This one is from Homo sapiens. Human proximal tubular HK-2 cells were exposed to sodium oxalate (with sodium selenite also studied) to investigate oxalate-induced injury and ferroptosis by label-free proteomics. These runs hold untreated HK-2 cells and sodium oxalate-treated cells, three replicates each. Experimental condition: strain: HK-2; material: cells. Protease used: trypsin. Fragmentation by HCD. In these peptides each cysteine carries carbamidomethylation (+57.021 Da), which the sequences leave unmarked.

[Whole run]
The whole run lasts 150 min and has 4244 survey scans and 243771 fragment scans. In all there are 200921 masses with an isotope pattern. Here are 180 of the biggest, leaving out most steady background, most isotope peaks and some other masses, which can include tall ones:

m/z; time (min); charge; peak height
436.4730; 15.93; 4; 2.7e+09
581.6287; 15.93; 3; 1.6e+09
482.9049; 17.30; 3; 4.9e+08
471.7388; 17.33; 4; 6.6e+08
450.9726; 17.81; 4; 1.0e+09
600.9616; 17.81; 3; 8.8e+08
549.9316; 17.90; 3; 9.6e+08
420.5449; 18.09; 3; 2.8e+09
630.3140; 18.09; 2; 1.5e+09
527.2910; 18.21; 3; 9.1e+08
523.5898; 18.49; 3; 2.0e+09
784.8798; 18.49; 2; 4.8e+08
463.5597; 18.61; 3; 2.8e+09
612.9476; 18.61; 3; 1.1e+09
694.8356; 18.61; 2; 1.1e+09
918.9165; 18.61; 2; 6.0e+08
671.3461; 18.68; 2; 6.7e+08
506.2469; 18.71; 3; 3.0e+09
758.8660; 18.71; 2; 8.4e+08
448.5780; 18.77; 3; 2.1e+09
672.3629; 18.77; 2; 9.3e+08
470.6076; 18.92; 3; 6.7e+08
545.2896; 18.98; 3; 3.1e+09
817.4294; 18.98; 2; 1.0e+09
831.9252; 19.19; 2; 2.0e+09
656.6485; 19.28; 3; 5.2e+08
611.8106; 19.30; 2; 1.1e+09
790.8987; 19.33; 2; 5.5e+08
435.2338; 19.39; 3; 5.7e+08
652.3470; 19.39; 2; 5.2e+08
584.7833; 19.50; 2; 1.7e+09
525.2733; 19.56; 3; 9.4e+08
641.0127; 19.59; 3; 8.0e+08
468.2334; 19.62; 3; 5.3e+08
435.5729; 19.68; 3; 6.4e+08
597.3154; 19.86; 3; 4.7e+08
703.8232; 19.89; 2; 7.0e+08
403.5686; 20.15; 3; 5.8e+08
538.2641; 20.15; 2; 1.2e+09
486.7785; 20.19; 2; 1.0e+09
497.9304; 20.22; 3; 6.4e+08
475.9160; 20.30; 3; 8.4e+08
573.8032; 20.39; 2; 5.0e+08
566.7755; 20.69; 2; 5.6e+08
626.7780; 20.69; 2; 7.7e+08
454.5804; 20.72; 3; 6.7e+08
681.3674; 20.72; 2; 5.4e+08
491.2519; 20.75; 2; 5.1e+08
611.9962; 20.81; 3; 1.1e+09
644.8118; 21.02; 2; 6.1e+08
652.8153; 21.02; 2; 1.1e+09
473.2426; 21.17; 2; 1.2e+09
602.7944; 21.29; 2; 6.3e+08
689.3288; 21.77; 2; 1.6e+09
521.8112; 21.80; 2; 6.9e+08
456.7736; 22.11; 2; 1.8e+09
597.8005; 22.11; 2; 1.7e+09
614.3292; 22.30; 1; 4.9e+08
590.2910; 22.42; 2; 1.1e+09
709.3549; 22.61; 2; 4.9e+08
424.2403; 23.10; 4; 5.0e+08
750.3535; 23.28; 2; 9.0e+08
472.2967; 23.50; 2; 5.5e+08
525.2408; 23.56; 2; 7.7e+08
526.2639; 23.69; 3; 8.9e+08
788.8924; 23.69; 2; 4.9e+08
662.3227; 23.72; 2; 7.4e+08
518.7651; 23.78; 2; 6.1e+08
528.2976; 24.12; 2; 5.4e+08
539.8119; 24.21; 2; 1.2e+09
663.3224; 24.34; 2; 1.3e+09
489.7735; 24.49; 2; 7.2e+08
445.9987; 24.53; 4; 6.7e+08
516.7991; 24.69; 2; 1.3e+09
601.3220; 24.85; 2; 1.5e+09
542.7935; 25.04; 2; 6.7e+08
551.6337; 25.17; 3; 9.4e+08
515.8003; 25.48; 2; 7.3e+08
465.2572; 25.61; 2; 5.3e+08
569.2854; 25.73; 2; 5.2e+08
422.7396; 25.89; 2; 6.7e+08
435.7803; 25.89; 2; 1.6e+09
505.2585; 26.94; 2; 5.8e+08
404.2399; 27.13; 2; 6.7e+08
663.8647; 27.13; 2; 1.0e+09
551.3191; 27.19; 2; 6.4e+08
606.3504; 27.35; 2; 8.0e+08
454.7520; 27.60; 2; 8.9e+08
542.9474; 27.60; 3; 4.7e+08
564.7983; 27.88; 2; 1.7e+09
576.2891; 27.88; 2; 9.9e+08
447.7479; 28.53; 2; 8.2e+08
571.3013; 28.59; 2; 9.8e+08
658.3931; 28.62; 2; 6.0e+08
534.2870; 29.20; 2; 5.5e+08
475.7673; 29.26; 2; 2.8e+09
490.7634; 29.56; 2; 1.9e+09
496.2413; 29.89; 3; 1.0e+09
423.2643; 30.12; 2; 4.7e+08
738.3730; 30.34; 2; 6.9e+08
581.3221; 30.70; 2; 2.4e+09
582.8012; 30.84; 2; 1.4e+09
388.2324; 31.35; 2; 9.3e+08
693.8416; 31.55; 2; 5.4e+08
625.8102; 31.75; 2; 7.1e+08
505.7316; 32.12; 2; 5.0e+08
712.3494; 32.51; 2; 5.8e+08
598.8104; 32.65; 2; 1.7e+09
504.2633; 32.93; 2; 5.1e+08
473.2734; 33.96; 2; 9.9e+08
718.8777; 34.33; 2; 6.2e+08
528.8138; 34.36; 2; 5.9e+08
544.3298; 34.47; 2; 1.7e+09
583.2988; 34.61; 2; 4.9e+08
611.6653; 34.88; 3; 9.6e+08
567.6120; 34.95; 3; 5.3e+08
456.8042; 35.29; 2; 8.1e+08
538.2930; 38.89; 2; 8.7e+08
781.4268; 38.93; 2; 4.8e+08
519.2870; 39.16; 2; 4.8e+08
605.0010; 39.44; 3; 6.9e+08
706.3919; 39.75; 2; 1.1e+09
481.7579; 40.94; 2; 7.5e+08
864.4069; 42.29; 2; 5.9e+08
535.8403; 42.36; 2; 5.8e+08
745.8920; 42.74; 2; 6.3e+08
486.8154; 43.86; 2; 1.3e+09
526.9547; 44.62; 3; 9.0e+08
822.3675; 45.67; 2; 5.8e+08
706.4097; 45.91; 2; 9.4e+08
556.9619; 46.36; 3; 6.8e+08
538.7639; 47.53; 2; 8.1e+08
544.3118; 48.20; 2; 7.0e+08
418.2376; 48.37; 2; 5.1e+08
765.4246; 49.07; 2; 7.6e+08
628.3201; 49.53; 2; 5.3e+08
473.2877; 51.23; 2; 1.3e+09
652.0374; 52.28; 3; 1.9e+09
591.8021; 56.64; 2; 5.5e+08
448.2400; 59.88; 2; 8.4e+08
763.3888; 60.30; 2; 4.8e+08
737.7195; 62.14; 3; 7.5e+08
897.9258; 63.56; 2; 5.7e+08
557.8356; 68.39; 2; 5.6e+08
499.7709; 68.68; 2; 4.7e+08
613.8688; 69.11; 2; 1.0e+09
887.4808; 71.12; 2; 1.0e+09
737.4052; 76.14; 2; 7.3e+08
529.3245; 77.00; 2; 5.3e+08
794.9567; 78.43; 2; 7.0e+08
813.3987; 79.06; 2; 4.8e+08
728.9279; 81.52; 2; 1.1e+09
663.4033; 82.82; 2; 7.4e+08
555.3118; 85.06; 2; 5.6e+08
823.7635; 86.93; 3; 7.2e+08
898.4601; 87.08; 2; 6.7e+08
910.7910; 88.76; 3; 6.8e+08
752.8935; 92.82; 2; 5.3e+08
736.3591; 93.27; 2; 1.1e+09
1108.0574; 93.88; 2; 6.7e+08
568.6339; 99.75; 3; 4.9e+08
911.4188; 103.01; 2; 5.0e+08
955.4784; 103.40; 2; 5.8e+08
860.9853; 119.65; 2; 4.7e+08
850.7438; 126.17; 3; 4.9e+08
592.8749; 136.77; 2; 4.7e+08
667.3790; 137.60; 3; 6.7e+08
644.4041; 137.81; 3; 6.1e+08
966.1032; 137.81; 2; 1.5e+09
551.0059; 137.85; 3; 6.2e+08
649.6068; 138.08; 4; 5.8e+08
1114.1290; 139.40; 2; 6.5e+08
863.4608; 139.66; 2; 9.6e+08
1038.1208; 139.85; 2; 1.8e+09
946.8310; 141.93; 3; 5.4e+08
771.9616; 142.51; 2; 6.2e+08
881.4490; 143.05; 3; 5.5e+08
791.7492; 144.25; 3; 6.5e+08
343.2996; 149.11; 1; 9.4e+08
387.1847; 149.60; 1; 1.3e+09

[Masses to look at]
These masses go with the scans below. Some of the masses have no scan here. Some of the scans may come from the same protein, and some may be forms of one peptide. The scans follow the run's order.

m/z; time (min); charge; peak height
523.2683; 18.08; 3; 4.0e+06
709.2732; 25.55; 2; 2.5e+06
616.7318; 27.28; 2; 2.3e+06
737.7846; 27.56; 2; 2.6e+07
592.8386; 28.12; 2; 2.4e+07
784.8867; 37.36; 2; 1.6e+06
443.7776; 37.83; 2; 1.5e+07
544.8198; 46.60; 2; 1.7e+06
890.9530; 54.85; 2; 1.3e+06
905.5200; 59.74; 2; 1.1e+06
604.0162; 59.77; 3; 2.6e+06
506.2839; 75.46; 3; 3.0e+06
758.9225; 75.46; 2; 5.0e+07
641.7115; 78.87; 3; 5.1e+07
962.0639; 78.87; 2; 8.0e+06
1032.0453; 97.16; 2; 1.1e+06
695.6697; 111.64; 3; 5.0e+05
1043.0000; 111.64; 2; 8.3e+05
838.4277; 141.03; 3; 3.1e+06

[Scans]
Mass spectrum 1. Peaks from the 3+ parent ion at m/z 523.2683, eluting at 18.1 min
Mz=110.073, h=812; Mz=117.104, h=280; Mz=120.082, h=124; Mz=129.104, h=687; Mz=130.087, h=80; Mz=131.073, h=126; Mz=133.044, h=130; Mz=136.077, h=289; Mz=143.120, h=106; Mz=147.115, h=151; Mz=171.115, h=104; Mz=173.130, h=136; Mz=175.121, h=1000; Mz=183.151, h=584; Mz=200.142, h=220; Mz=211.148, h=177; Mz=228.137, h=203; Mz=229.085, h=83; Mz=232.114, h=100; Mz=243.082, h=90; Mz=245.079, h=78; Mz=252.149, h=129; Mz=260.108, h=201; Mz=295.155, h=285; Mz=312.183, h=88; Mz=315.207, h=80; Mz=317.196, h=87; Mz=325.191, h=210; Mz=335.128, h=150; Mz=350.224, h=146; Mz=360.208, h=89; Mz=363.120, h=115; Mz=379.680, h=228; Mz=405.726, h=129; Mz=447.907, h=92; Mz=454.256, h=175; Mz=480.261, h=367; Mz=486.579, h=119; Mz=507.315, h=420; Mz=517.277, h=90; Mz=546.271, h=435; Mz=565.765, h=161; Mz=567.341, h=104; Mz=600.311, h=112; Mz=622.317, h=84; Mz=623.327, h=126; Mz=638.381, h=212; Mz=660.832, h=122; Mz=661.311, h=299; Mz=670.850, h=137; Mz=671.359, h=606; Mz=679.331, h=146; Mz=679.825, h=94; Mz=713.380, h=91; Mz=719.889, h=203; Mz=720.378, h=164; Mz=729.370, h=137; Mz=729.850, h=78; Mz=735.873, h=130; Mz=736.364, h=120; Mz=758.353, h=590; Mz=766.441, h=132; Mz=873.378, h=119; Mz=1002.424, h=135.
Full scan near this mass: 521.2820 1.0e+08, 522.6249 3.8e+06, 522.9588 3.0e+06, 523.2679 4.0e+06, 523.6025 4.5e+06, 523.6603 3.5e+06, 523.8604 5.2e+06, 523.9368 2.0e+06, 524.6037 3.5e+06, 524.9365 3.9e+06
Ion assignments: y1 (175.12) | a2 (183.15) | b2 (211.15) | b3 (325.19) | y3 (360.21) | y7^2+ (379.68) | b7^2+ (405.73) | b8^2+ (454.26) | y5 (546.27) | y10^2+ (565.77) | y12^2+ (679.33) | y13^2+ (735.87) | y7 (758.35) | y8 (873.38) | y9 (1002.42)
ID: PLNIKEDPDGENAR (99%)
From: Myelin expression factor 2 (MYEF2, Q9P2K5)

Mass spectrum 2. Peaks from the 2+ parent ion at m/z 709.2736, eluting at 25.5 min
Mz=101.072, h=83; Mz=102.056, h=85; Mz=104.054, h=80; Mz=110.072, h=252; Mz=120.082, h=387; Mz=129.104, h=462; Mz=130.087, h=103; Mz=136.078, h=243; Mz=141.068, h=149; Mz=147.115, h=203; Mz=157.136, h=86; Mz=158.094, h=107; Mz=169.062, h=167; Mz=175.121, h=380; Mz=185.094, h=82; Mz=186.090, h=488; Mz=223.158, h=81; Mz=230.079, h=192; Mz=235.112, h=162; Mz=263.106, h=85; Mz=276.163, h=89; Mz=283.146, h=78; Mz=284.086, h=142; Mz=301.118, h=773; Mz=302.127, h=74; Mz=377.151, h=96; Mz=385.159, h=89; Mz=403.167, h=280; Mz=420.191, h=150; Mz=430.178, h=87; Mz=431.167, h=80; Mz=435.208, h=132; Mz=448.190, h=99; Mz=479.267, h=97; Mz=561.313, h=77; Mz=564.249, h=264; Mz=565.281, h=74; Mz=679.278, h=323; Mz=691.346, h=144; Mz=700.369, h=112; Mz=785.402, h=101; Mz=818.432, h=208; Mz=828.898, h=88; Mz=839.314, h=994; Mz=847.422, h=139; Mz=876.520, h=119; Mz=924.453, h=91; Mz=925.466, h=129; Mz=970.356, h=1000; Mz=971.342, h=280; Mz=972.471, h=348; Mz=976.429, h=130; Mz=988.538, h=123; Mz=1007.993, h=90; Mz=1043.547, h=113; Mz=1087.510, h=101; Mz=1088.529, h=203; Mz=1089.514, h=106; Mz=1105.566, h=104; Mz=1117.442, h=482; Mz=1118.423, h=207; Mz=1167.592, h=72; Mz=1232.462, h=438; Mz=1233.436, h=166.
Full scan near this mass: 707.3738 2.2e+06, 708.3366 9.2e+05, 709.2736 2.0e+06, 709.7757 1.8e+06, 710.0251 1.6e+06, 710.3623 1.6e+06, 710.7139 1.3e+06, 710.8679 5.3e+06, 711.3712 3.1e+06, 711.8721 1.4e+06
Ion assignments: imm(E) (102.06) | imm(M) (104.05) | imm(F) (120.08) | a2 (158.09) | b2-17 (169.06) | y1 (175.12) | b2 (186.09) | int. ND (230.08) | int. DF-28 (235.11) | int. DF (263.11) | b3 (301.12) | int. NDF (377.15) | a4 (420.19) | b4-18 (430.18) | y3 (435.21) | b4 (448.19) | y4 (564.25) | y5 (679.28) | y6 (839.31) | y7 (970.36) | y9 (1232.46)
ID: ANDFMCDEMER (99%)
From: T-complex protein 1 subunit alpha (TCP1, P17987)

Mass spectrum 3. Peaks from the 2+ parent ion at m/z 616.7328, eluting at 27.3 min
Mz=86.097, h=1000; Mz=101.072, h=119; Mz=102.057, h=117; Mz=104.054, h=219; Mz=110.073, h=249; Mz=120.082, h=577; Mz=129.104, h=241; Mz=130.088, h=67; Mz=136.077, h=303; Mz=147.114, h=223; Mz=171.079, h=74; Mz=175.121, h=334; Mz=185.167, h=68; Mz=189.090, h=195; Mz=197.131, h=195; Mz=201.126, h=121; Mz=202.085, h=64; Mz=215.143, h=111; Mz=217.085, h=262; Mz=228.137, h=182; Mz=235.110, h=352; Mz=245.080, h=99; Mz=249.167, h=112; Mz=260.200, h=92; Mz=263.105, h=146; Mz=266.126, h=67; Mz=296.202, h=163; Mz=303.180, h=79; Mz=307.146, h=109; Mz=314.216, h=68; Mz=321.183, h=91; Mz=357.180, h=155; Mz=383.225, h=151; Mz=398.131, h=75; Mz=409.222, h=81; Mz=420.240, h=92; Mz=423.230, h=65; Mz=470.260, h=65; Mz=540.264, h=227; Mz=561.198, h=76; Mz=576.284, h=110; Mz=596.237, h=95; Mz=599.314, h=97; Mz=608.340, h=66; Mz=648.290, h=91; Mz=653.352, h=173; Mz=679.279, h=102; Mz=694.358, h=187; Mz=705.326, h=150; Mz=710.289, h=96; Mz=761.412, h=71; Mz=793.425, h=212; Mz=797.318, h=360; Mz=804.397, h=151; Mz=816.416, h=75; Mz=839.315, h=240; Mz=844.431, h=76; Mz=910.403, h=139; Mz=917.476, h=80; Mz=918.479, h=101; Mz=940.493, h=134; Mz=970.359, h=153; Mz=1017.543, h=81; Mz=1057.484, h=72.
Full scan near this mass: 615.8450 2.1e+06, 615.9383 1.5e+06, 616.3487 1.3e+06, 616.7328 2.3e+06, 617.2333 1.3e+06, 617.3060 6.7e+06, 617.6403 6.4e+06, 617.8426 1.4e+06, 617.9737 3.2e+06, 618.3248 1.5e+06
Compared with scan 2, this peptide measures about 185.08 Da lighter. The peaks in common include scan 2's y1, y5, y6 and y7. Moved by the same mass: scan 2's b4 to 263.11 (b2 here).
Ion assignments: imm(E) (102.06) | imm(M) (104.05) | imm(F) (120.08) | y1 (175.12) | a2 (235.11) | b2 (263.11) | y5 (679.28) | y6 (839.32) | y7 (970.36)
ID: DFMCDEMER (70%) or other (30%)
From: T-complex protein 1 subunit alpha (TCP1, P17987), if the peptide is right

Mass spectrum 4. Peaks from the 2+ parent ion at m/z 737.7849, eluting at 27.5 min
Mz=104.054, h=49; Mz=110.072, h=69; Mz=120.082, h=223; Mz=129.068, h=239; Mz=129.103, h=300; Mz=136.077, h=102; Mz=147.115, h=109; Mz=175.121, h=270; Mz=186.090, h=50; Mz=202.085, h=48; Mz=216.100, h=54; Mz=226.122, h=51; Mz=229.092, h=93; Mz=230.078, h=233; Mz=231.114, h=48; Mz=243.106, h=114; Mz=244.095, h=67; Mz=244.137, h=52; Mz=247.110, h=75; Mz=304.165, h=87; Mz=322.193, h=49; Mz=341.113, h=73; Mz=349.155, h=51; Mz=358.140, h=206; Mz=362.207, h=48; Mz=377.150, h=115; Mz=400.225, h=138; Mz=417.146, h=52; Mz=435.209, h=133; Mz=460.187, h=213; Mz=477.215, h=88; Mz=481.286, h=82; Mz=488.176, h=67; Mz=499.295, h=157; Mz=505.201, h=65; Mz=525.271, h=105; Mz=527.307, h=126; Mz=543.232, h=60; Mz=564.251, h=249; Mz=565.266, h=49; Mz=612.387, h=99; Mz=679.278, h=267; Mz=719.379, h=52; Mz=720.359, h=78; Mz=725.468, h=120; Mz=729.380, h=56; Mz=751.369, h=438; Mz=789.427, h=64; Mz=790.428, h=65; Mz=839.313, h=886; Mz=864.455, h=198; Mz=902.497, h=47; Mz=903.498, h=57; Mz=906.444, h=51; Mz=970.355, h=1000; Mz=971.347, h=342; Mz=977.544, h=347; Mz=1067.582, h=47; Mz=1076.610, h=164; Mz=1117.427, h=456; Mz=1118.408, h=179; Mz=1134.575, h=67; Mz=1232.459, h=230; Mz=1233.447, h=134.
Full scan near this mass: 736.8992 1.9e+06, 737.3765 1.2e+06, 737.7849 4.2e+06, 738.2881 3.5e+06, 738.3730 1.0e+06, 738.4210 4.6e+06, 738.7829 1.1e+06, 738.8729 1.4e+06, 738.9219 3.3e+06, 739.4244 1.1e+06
Against scan 2, this peptide measures about 57.02 Da heavier. Recurring here: that scan's y1, y3, y4, y5, y6, y7 and y9. Moved by the same mass: that scan's b3 to 358.14 (b4 here).
Ion assignments: imm(M) (104.05) | imm(F) (120.08) | b2 (129.07) | y1 (175.12) | int. AN (186.09) | int. ND-28 (202.09) | int. ND (230.08) | y2 (304.17) | b4-17 (341.11) | b4 (358.14) | int. NDF (377.15) | y3 (435.21) | y4 (564.25) | y5 (679.28) | y6 (839.31) | y7 (970.36) | y8 (1117.43) | y9 (1232.46)
ID: GANDFMCDEMER (99%)
From: T-complex protein 1 subunit alpha (TCP1, P17987)
Likely interfering peptide: VGDKVLLPEYGGTK, charge 2, m/z 738.42; its peaks: y1 (147.12) | y4 (362.21) | b4 (400.23) | b5 (499.30) | y5 (525.27) | b7 (725.47) | y7 (751.37) | y8 (864.46) | y9 (977.54) | y10 (1076.61)

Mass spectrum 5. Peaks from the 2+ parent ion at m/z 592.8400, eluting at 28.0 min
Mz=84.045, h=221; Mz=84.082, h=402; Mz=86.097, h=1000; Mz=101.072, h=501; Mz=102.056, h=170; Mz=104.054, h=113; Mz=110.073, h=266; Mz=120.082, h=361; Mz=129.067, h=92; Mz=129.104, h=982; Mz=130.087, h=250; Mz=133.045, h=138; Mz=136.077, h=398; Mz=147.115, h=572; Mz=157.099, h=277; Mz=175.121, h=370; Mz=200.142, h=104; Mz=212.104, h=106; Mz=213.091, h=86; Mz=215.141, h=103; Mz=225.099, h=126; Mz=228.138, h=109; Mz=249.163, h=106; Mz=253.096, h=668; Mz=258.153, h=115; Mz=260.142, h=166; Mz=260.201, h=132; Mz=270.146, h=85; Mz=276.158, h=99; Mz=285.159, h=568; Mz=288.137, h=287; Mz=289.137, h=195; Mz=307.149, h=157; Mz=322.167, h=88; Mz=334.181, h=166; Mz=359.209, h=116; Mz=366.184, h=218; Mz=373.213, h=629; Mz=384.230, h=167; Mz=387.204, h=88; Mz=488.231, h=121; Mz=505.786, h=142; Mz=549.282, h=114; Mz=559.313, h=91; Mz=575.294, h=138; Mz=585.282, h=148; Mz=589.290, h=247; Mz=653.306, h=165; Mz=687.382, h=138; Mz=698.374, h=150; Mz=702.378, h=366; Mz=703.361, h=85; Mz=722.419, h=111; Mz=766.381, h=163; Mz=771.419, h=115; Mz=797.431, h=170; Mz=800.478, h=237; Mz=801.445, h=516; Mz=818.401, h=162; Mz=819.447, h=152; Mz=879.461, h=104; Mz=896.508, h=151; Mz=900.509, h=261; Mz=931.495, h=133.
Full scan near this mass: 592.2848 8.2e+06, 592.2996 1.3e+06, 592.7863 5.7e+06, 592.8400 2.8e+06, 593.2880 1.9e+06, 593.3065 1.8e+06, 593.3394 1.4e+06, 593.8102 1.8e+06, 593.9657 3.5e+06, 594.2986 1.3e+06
Ion assignments: imm(E-18) (84.05) | imm(K-17) (84.08) | imm(L/I) (86.10) | imm(Q) (101.07) | imm(E) (102.06) | a2 (129.10) | y1-17 (130.09) | y1 (147.12) | b2 (157.10) | int. VQ-28 (200.14) | int. DP (213.09) | int. IT (215.14) | int. VQ (228.14) | y2 (276.16) | b3 (285.16) | y3 (373.21) | b4 (384.23) | y9-18^2+ (505.79) | y5 (589.29) | y6 (702.38) | y7 (801.45) | y8 (900.51)
ID: GVQVVITDPEK (99%)
From: T-complex protein 1 subunit alpha (TCP1, P17987)

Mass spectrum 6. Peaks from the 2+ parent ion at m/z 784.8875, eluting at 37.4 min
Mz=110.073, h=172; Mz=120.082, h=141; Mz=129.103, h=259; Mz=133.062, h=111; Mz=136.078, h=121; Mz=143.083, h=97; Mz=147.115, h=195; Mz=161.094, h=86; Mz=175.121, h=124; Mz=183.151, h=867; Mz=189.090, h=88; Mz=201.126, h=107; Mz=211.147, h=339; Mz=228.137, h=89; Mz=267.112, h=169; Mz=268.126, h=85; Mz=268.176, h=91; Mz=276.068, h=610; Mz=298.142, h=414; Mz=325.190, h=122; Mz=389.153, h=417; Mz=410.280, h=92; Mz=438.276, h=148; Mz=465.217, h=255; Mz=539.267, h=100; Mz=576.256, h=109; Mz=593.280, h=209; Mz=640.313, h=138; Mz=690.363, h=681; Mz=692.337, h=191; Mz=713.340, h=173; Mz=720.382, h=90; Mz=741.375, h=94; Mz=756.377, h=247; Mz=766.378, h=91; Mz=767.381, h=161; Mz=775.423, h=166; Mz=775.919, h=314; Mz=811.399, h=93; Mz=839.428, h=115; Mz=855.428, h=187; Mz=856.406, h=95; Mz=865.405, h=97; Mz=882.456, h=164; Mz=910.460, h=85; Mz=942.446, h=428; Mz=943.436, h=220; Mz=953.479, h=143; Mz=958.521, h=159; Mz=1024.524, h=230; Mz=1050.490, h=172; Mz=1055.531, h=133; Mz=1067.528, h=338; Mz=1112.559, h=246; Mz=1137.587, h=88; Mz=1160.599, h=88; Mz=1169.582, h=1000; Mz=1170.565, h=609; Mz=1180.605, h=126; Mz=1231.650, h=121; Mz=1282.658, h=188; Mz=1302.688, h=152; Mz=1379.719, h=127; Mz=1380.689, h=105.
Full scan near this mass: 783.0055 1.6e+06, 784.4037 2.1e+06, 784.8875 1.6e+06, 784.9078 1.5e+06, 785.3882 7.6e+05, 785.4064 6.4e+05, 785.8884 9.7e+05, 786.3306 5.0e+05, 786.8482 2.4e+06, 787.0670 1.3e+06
Ion assignments: y1-18 (129.10) | y1 (147.12) | b2 (276.07) | b3 (389.15) | y6 (640.31) | y7 (811.40) | y8-17 (865.41) | y8 (882.46) | y9 (953.48) | y10-17 (1050.49) | y10 (1067.53) | y11 (1180.61)
ID: DCLINAAK[Carbamyl]TSMSSK (40%) or other (60%)
From: T-complex protein 1 subunit alpha (TCP1, P17987), if the peptide is right

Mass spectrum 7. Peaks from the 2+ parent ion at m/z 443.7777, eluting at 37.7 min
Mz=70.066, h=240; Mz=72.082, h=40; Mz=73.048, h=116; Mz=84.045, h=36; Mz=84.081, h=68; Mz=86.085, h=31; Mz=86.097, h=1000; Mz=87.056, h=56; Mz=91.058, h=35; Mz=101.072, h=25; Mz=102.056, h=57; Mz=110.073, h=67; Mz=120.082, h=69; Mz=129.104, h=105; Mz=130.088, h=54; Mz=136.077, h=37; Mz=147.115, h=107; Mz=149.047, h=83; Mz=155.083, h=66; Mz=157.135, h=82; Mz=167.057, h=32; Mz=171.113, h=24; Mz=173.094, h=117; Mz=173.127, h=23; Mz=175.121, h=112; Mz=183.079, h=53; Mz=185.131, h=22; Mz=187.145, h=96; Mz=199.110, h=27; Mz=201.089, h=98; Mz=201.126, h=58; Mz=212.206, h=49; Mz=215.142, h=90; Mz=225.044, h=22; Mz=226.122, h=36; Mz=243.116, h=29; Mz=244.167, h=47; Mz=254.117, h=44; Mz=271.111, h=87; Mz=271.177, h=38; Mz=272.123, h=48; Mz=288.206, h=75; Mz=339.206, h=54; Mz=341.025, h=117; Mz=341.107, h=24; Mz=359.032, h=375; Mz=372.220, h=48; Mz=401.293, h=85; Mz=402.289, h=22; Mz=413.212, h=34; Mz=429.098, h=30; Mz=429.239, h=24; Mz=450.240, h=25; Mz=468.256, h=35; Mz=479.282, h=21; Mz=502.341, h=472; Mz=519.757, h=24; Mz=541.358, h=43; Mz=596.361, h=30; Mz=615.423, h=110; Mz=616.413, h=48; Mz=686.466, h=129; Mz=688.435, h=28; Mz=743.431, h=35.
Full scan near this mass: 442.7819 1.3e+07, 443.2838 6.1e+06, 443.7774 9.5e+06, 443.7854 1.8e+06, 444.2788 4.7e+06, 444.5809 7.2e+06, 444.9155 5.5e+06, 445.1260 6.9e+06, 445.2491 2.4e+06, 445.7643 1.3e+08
Ion assignments: imm(E-18) (84.05) | imm(L/I) (86.10) | a1 (102.06) | int. AI-28 (157.14) | a2 (173.09) | y1 (175.12) | b2-18 (183.08) | int. AI (185.13) | int. IT-28 (187.15) | b2 (201.09) | int. IT (215.14) | b3-18 (254.12) | y2-17 (271.18) | b3 (272.12) | y2 (288.21) | y3 (401.29) | b5-18 (468.26) | y4 (502.34) | y5 (615.42) | y6 (686.47)
ID: EAAITILR (99%)
From: T-complex protein 1 subunit alpha (TCP1, P17987)

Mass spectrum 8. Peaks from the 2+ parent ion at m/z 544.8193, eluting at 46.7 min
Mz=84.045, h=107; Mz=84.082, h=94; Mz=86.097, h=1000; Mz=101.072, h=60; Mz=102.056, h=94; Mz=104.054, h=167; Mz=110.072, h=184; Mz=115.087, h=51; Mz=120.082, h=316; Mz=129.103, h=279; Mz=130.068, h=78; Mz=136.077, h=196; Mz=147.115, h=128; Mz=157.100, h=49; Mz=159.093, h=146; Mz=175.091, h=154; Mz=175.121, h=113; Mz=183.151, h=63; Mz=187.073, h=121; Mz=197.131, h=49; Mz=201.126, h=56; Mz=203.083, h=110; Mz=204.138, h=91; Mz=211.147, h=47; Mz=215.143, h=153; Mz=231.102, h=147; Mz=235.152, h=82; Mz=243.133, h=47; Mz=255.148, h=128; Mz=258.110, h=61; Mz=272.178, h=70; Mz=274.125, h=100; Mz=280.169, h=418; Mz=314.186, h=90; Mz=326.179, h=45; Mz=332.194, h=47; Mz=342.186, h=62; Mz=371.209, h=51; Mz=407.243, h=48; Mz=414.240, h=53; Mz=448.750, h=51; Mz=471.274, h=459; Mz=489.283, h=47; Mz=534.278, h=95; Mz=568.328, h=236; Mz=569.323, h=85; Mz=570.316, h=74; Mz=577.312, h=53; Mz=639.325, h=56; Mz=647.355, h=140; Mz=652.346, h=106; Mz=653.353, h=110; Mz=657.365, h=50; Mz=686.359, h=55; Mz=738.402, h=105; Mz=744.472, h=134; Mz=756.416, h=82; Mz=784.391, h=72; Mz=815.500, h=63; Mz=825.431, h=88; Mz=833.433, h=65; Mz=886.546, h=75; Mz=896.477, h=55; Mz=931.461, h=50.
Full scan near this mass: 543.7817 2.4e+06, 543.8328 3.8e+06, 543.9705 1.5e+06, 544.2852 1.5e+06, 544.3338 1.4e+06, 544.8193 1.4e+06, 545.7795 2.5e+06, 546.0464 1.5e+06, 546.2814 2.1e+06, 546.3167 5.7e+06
Ion assignments: imm(K-17) (84.08) | imm(L/I) (86.10) | imm(M) (104.05) | y1-18 (129.10) | y1 (147.12) | a2 (175.09) | b3 (274.13) | y7 (744.47) | y8 (815.50) | b9-18 (825.43) | y9 (886.55)
ID: MAAASIANIVK (70%) or other (30%)
From: T-complex protein 1 subunit alpha (TCP1, P17987), if the peptide is right

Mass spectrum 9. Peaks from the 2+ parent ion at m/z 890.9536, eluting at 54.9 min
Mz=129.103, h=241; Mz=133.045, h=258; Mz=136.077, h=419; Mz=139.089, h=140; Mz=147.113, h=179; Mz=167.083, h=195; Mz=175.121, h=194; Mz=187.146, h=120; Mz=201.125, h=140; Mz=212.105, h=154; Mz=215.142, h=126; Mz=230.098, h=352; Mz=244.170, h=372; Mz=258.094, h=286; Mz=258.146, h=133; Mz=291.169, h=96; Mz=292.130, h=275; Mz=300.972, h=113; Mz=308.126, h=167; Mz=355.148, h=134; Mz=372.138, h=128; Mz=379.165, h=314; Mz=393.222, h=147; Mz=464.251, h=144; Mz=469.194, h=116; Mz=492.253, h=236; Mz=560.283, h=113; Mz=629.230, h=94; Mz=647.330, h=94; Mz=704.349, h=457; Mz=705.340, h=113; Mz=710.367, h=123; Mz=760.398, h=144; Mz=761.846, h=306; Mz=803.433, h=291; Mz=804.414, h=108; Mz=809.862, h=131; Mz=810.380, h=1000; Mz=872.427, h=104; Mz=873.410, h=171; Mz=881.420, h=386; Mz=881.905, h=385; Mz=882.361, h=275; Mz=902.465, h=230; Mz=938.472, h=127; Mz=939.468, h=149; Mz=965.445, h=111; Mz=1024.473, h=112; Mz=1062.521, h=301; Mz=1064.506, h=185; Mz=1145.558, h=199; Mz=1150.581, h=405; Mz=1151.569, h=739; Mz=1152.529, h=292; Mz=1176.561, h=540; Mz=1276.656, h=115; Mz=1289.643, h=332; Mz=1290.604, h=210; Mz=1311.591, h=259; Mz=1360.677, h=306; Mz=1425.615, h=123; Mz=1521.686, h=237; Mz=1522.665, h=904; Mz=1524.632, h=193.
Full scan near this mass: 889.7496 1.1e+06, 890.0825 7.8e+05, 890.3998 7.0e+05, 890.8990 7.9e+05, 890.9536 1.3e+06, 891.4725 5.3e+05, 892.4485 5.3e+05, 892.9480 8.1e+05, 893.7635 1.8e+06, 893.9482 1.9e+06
Ion assignments: y1-18 (129.10) | imm(C(cam)) (133.05) | imm(Y) (136.08) | y1 (147.11) | b2 (201.13) | y2 (244.17) | b3 (258.15) | int. GYA (292.13) | int. SGY (308.13) | int. SGYA (379.17) | a5 (464.25) | b5 (492.25) | y5 (560.28) | y6 (647.33) | y7 (704.35) | y9 (902.47) | y10 (1062.52) | y11 (1176.56) | y12 (1289.64) | y13 (1360.68)
ID: ISGYALNCVVGSQGMPK (99%)
From: T-complex protein 1 subunit alpha (TCP1, P17987)

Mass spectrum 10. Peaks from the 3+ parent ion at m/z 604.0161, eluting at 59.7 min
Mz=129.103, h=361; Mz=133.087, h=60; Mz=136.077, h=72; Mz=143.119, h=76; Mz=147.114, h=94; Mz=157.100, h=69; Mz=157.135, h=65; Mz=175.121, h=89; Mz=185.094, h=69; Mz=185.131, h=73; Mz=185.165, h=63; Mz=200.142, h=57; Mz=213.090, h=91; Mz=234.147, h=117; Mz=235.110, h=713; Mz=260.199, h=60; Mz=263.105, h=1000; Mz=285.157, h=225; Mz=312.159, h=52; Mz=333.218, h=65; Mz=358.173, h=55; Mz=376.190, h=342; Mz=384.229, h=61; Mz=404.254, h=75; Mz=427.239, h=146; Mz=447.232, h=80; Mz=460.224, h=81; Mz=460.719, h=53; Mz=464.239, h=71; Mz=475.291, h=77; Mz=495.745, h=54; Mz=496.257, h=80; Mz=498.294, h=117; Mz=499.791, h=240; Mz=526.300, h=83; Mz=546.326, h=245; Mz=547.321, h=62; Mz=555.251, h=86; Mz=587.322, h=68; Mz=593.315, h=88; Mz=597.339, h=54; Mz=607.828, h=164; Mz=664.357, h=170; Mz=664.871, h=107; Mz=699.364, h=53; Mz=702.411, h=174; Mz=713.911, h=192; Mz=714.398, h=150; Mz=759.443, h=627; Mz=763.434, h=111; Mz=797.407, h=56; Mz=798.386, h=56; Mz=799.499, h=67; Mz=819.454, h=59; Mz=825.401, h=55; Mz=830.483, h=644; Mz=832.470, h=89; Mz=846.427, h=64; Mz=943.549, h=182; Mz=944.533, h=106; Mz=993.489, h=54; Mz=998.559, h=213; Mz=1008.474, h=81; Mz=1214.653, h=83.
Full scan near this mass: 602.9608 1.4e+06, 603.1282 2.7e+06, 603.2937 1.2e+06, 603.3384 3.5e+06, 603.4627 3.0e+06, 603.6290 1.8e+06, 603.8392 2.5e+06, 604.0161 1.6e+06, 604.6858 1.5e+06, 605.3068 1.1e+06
Relative to scan 5, this peptide measures about 625.36 Da heavier. Recurring here: that scan's b2, b3 and b4. Moved by the same mass: that scan's y3 to 998.56 (y8 here), y5 to 1214.65 (y10 here).
Ion assignments: a2 (129.10) | b2 (157.10) | y1 (175.12) | b3 (285.16) | b4 (384.23) | y8^2+ (499.79) | y10^2+ (607.83) | y11^2+ (664.36) | y12^2+ (713.91) | y13^2+ (763.43) | y8 (998.56) | y10 (1214.65)
ID: GVQVVITDPEKLDQIR (90%)
From: T-complex protein 1 subunit alpha (TCP1, P17987)

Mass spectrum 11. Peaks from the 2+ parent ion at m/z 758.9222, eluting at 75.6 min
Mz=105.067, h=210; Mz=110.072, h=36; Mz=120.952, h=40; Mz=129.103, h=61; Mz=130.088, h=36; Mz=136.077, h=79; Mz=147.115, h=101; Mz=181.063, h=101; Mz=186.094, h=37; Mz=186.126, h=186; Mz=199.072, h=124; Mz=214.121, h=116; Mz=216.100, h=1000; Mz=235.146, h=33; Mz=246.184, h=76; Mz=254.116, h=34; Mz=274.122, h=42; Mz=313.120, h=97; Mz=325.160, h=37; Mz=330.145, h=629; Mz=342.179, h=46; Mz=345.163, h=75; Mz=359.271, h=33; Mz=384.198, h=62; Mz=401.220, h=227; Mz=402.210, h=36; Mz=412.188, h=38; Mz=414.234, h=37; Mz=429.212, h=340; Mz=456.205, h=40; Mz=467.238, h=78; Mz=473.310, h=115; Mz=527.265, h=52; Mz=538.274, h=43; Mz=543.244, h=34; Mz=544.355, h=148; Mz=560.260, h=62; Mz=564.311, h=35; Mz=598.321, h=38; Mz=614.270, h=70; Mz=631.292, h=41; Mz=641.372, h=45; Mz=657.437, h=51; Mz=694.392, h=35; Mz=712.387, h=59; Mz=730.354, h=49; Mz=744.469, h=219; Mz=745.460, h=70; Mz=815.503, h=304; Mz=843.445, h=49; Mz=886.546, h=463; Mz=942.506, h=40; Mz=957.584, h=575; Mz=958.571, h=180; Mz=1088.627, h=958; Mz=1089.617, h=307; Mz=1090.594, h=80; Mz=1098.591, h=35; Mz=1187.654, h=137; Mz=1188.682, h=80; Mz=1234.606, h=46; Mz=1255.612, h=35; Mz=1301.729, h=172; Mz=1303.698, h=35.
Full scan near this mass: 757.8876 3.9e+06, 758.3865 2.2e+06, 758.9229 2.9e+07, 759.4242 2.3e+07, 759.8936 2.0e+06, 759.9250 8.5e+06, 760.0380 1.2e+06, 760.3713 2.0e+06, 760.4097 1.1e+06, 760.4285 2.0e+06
Ion assignments: y1-18 (129.10) | y1-17 (130.09) | y1 (147.12) | int. NV-28 (186.13) | b2-17 (199.07) | int. NV (214.12) | b2 (216.10) | y2 (246.18) | b3-17 (313.12) | b3 (330.15) | int. QNV (342.18) | int. NVM (345.16) | y3 (359.27) | a4 (401.22) | b4-17 (412.19) | b4 (429.21) | y4 (473.31) | y5 (544.36) | b5 (560.26) | b6-17 (614.27) | b6 (631.29) | y6 (657.44) | y7 (744.47) | y8 (815.50) | y9 (886.55) | y10 (957.58) | y11 (1088.63) | y13 (1301.73)
ID: SQNVMAAASIANIVK (99%)
From: T-complex protein 1 subunit alpha (TCP1, P17987)

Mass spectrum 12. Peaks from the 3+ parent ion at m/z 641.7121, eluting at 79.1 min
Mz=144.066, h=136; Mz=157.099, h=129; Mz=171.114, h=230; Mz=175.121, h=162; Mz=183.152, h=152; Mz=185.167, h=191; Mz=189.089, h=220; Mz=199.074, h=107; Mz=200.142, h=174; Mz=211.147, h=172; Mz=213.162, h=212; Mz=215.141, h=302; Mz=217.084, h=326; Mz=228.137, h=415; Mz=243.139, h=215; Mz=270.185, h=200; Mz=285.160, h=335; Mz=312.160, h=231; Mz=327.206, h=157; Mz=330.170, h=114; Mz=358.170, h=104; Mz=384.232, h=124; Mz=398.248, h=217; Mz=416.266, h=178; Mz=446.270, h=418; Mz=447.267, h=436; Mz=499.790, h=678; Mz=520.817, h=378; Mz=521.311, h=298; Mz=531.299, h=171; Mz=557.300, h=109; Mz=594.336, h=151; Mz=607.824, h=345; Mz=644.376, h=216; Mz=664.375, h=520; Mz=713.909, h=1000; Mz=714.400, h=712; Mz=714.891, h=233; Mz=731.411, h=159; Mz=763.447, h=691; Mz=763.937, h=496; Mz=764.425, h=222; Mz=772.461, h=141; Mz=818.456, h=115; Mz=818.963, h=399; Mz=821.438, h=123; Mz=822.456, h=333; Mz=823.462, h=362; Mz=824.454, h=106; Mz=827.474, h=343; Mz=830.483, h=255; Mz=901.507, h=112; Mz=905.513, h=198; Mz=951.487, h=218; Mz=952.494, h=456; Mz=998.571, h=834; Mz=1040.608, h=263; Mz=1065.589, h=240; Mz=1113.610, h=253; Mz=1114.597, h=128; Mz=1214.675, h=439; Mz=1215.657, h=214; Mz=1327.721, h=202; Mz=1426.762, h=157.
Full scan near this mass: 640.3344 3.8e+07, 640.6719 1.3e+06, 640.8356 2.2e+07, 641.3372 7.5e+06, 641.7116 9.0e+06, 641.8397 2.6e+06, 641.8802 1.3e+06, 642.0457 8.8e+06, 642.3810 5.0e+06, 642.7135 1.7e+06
Compared with scan 10, the neutral mass is about 113.09 Da heavier. The peaks in common include scan 10's y1, y8, y8^2+, y10^2+, y12^2+ and y13^2+. Moved by the same mass: that scan's b2 to 270.19 (b3 here), b3 to 398.25 (b4 here), y10 to 1327.72 (y11 here).
Ion assignments: int. GV (157.10) | b2 (171.11) | y1 (175.12) | int. VI-28 (185.17) | int. TD-28 (189.09) | int. TD-18 (199.07) | int. VQ-28 (200.14) | int. VI (213.16) | int. IT (215.14) | int. TD (217.08) | int. VQ (228.14) | b3 (270.19) | int. GVQ (285.16) | int. ITD-18 (312.16) | int. VQV (327.21) | int. ITD (330.17) | b4 (398.25) | y3 (416.27) | y8^2+ (499.79) | y4 (531.30) | y9^2+ (557.30) | y10^2+ (607.82) | y5 (644.38) | y11^2+ (664.38) | y12^2+ (713.91) | y13^2+ (763.45) | y6 (772.46) | b15^2+ (818.46) | y14-17^2+ (818.96) | y14^2+ (827.47) | y7 (901.51) | y16^2+ (905.51) | y8 (998.57) | y9 (1113.61) | y11 (1327.72) | y12 (1426.76)
ID: LGVQVVITDPEKLDQIR (99%)
From: T-complex protein 1 subunit alpha (TCP1, P17987)

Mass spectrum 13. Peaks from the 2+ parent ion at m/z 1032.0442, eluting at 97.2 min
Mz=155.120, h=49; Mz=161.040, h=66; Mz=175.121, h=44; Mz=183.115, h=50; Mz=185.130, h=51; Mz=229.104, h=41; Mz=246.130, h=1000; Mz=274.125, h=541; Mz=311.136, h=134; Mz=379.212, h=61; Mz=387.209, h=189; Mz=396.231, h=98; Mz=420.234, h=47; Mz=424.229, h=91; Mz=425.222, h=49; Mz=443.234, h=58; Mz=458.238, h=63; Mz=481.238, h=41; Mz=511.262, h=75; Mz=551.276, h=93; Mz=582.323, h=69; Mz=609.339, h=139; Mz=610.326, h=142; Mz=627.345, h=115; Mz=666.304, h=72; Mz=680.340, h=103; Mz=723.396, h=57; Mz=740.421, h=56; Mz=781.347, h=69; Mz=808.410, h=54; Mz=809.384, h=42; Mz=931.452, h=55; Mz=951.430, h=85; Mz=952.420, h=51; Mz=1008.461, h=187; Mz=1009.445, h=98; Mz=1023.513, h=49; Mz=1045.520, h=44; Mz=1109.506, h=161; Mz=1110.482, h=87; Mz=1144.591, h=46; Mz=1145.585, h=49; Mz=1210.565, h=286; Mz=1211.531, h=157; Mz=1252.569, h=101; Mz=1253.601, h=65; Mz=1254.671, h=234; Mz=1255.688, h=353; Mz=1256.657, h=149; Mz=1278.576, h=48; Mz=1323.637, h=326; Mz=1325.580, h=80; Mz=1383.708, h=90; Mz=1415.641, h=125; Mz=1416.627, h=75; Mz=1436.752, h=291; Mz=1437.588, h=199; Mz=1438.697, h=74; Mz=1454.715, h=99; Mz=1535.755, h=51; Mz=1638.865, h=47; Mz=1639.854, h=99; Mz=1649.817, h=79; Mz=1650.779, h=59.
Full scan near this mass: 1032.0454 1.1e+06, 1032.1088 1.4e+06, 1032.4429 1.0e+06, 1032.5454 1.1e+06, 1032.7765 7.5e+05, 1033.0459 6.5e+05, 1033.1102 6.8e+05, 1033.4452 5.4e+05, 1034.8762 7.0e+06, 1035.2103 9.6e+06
Ion assignments: b2 (185.13) | b5-18 (396.23) | y3 (420.23) | b6-17 (511.26) | y4 (551.28) | b7-18 (609.34) | b7-17 (610.33) | b7 (627.35) | y5 (666.30) | b8-17 (723.40) | b8 (740.42) | y18-17^2+ (931.45) | y8 (951.43) | y9 (1008.46) | precursor-17^2+ (1023.51) | y10 (1109.51) | y11 (1210.57) | y12 (1323.64) | y14 (1535.76) | y15 (1649.82)
ID: LATGANVILTTGGIDDMCLK (99%)
From: T-complex protein 1 subunit alpha (TCP1, P17987)

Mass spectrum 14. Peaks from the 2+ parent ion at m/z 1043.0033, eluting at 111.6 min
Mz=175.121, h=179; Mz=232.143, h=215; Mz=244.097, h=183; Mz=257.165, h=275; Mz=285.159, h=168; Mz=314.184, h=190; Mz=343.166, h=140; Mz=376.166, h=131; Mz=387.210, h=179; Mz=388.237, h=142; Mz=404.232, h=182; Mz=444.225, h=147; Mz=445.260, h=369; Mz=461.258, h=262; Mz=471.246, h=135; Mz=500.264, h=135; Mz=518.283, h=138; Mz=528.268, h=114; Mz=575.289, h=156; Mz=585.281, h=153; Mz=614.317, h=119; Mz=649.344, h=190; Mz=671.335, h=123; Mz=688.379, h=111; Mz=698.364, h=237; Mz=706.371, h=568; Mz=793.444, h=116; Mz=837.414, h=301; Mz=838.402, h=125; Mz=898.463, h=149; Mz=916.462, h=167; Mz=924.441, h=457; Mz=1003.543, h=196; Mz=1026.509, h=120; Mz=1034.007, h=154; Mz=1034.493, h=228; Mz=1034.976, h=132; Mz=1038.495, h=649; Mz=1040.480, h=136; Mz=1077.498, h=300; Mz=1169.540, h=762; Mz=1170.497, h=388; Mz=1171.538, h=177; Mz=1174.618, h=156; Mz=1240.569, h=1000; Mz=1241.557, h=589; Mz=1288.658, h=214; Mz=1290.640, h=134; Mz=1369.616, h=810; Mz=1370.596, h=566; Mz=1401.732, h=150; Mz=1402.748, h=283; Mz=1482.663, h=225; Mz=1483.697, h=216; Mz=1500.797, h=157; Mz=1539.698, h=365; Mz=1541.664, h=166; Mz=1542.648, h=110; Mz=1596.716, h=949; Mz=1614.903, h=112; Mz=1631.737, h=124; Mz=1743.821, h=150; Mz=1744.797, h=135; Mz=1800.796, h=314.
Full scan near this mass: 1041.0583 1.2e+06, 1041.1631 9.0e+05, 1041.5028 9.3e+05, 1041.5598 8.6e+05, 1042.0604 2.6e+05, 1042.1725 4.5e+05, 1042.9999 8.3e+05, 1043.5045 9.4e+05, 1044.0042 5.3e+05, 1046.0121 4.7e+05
Ion assignments: y1 (175.12) | y2 (232.14) | a4 (257.17) | b4 (285.16) | y3-17 (314.18) | y4 (388.24) | y5 (445.26) | b6-18 (471.25) | b7-18 (528.27) | y6-17 (575.29) | b8-18 (585.28) | y7 (649.34) | b9-18 (698.36) | y8 (706.37) | y9 (837.41) | b11-18 (898.46) | b11 (916.46) | y10 (924.44) | precursor-18^2+ (1034.01) | precursor-17^2+ (1034.49) | y11 (1038.50) | y12 (1169.54) | y13 (1240.57) | y14 (1369.62) | y15 (1482.66) | y16 (1539.70) | y17 (1596.72) | y18 (1743.82) | y19 (1800.80)
ID: GGGIGFGGLEAMNSMGGFGGVGR (99%)
From: Myelin expression factor 2 (MYEF2, Q9P2K5)

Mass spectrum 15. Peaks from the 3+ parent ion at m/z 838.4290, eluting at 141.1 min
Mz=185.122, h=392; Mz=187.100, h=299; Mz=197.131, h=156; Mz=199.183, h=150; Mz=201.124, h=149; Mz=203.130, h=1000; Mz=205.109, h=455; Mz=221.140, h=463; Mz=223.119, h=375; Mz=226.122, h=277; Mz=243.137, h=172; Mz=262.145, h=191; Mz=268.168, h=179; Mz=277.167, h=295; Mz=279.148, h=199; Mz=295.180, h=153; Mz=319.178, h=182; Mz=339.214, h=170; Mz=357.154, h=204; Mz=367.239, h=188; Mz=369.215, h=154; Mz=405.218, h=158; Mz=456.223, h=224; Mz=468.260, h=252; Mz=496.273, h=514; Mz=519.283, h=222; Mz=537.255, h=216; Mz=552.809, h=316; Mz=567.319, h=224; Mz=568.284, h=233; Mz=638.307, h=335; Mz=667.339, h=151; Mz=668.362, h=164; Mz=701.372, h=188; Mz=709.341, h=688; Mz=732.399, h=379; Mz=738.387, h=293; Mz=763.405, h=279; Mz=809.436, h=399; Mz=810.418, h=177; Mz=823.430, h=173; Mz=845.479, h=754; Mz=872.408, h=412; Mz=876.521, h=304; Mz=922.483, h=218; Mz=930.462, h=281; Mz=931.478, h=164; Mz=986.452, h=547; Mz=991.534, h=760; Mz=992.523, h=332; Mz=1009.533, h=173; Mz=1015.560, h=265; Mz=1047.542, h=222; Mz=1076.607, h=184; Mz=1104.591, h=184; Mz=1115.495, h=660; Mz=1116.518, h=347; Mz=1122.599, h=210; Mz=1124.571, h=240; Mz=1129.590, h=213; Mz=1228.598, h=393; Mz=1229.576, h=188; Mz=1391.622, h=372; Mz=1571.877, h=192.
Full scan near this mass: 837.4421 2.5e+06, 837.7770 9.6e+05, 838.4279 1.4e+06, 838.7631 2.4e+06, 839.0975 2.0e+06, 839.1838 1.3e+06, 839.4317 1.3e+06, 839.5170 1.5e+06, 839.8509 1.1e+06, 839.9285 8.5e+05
Ion assignments: b2 (197.13) | y3 (319.18) | y5 (537.26) | y6 (638.31) | y7 (709.34) | b9 (738.39) | b10 (809.44) | y8 (872.41) | y9 (986.45) | b12-18 (991.53) | b12 (1009.53) | y10 (1115.50) | y11 (1228.60)
ID: VPGGGAVEAALSIYLENYATSMGSR (99%)
From: T-complex protein 1 subunit alpha (TCP1, P17987)

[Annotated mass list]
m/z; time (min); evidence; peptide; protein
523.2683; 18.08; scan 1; PLNIKEDPDGENAR; MYEF2
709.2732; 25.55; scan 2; ANDFMCDEMER; TCP1
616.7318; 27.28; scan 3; DFMCDEMER (uncertain); TCP1, if the peptide is right
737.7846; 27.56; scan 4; GANDFMCDEMER; TCP1
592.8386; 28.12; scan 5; GVQVVITDPEK; TCP1
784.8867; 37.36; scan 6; DCLINAAK[Carbamyl]TSMSSK (only a guess); TCP1, if the peptide is right
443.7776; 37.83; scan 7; EAAITILR; TCP1
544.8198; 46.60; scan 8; MAAASIANIVK (uncertain); TCP1, if the peptide is right
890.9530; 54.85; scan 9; ISGYALNCVVGSQGMPK; TCP1
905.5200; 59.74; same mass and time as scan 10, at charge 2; GVQVVITDPEKLDQIR; TCP1
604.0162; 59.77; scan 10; GVQVVITDPEKLDQIR; TCP1
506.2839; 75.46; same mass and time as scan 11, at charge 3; SQNVMAAASIANIVK; TCP1
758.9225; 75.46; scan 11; SQNVMAAASIANIVK; TCP1
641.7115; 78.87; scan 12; LGVQVVITDPEKLDQIR; TCP1
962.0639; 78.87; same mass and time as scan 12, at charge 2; LGVQVVITDPEKLDQIR; TCP1
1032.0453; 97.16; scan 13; LATGANVILTTGGIDDMCLK; TCP1
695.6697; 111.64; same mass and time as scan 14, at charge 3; GGGIGFGGLEAMNSMGGFGGVGR; MYEF2
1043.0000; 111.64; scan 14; GGGIGFGGLEAMNSMGGFGGVGR; MYEF2
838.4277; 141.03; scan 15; VPGGGAVEAALSIYLENYATSMGSR; TCP1

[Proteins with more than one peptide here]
- Scans 1 and 14: 2 peptides of Myelin expression factor 2 (MYEF2, Q9P2K5). These scans cover residues 170-183 and 378-400 of its 600 residues.
- Scans 2, 4, 5, 7, 9, 10, 11, 12, 13 and 15: 10 peptides of T-complex protein 1 subunit alpha (TCP1, P17987). These scans cover residues 19-33, 211-227, 248-264, 279-298, 379-390, 409-433 and 519-526 of its 556 residues. Scans 3, 6 and 8 may belong here too.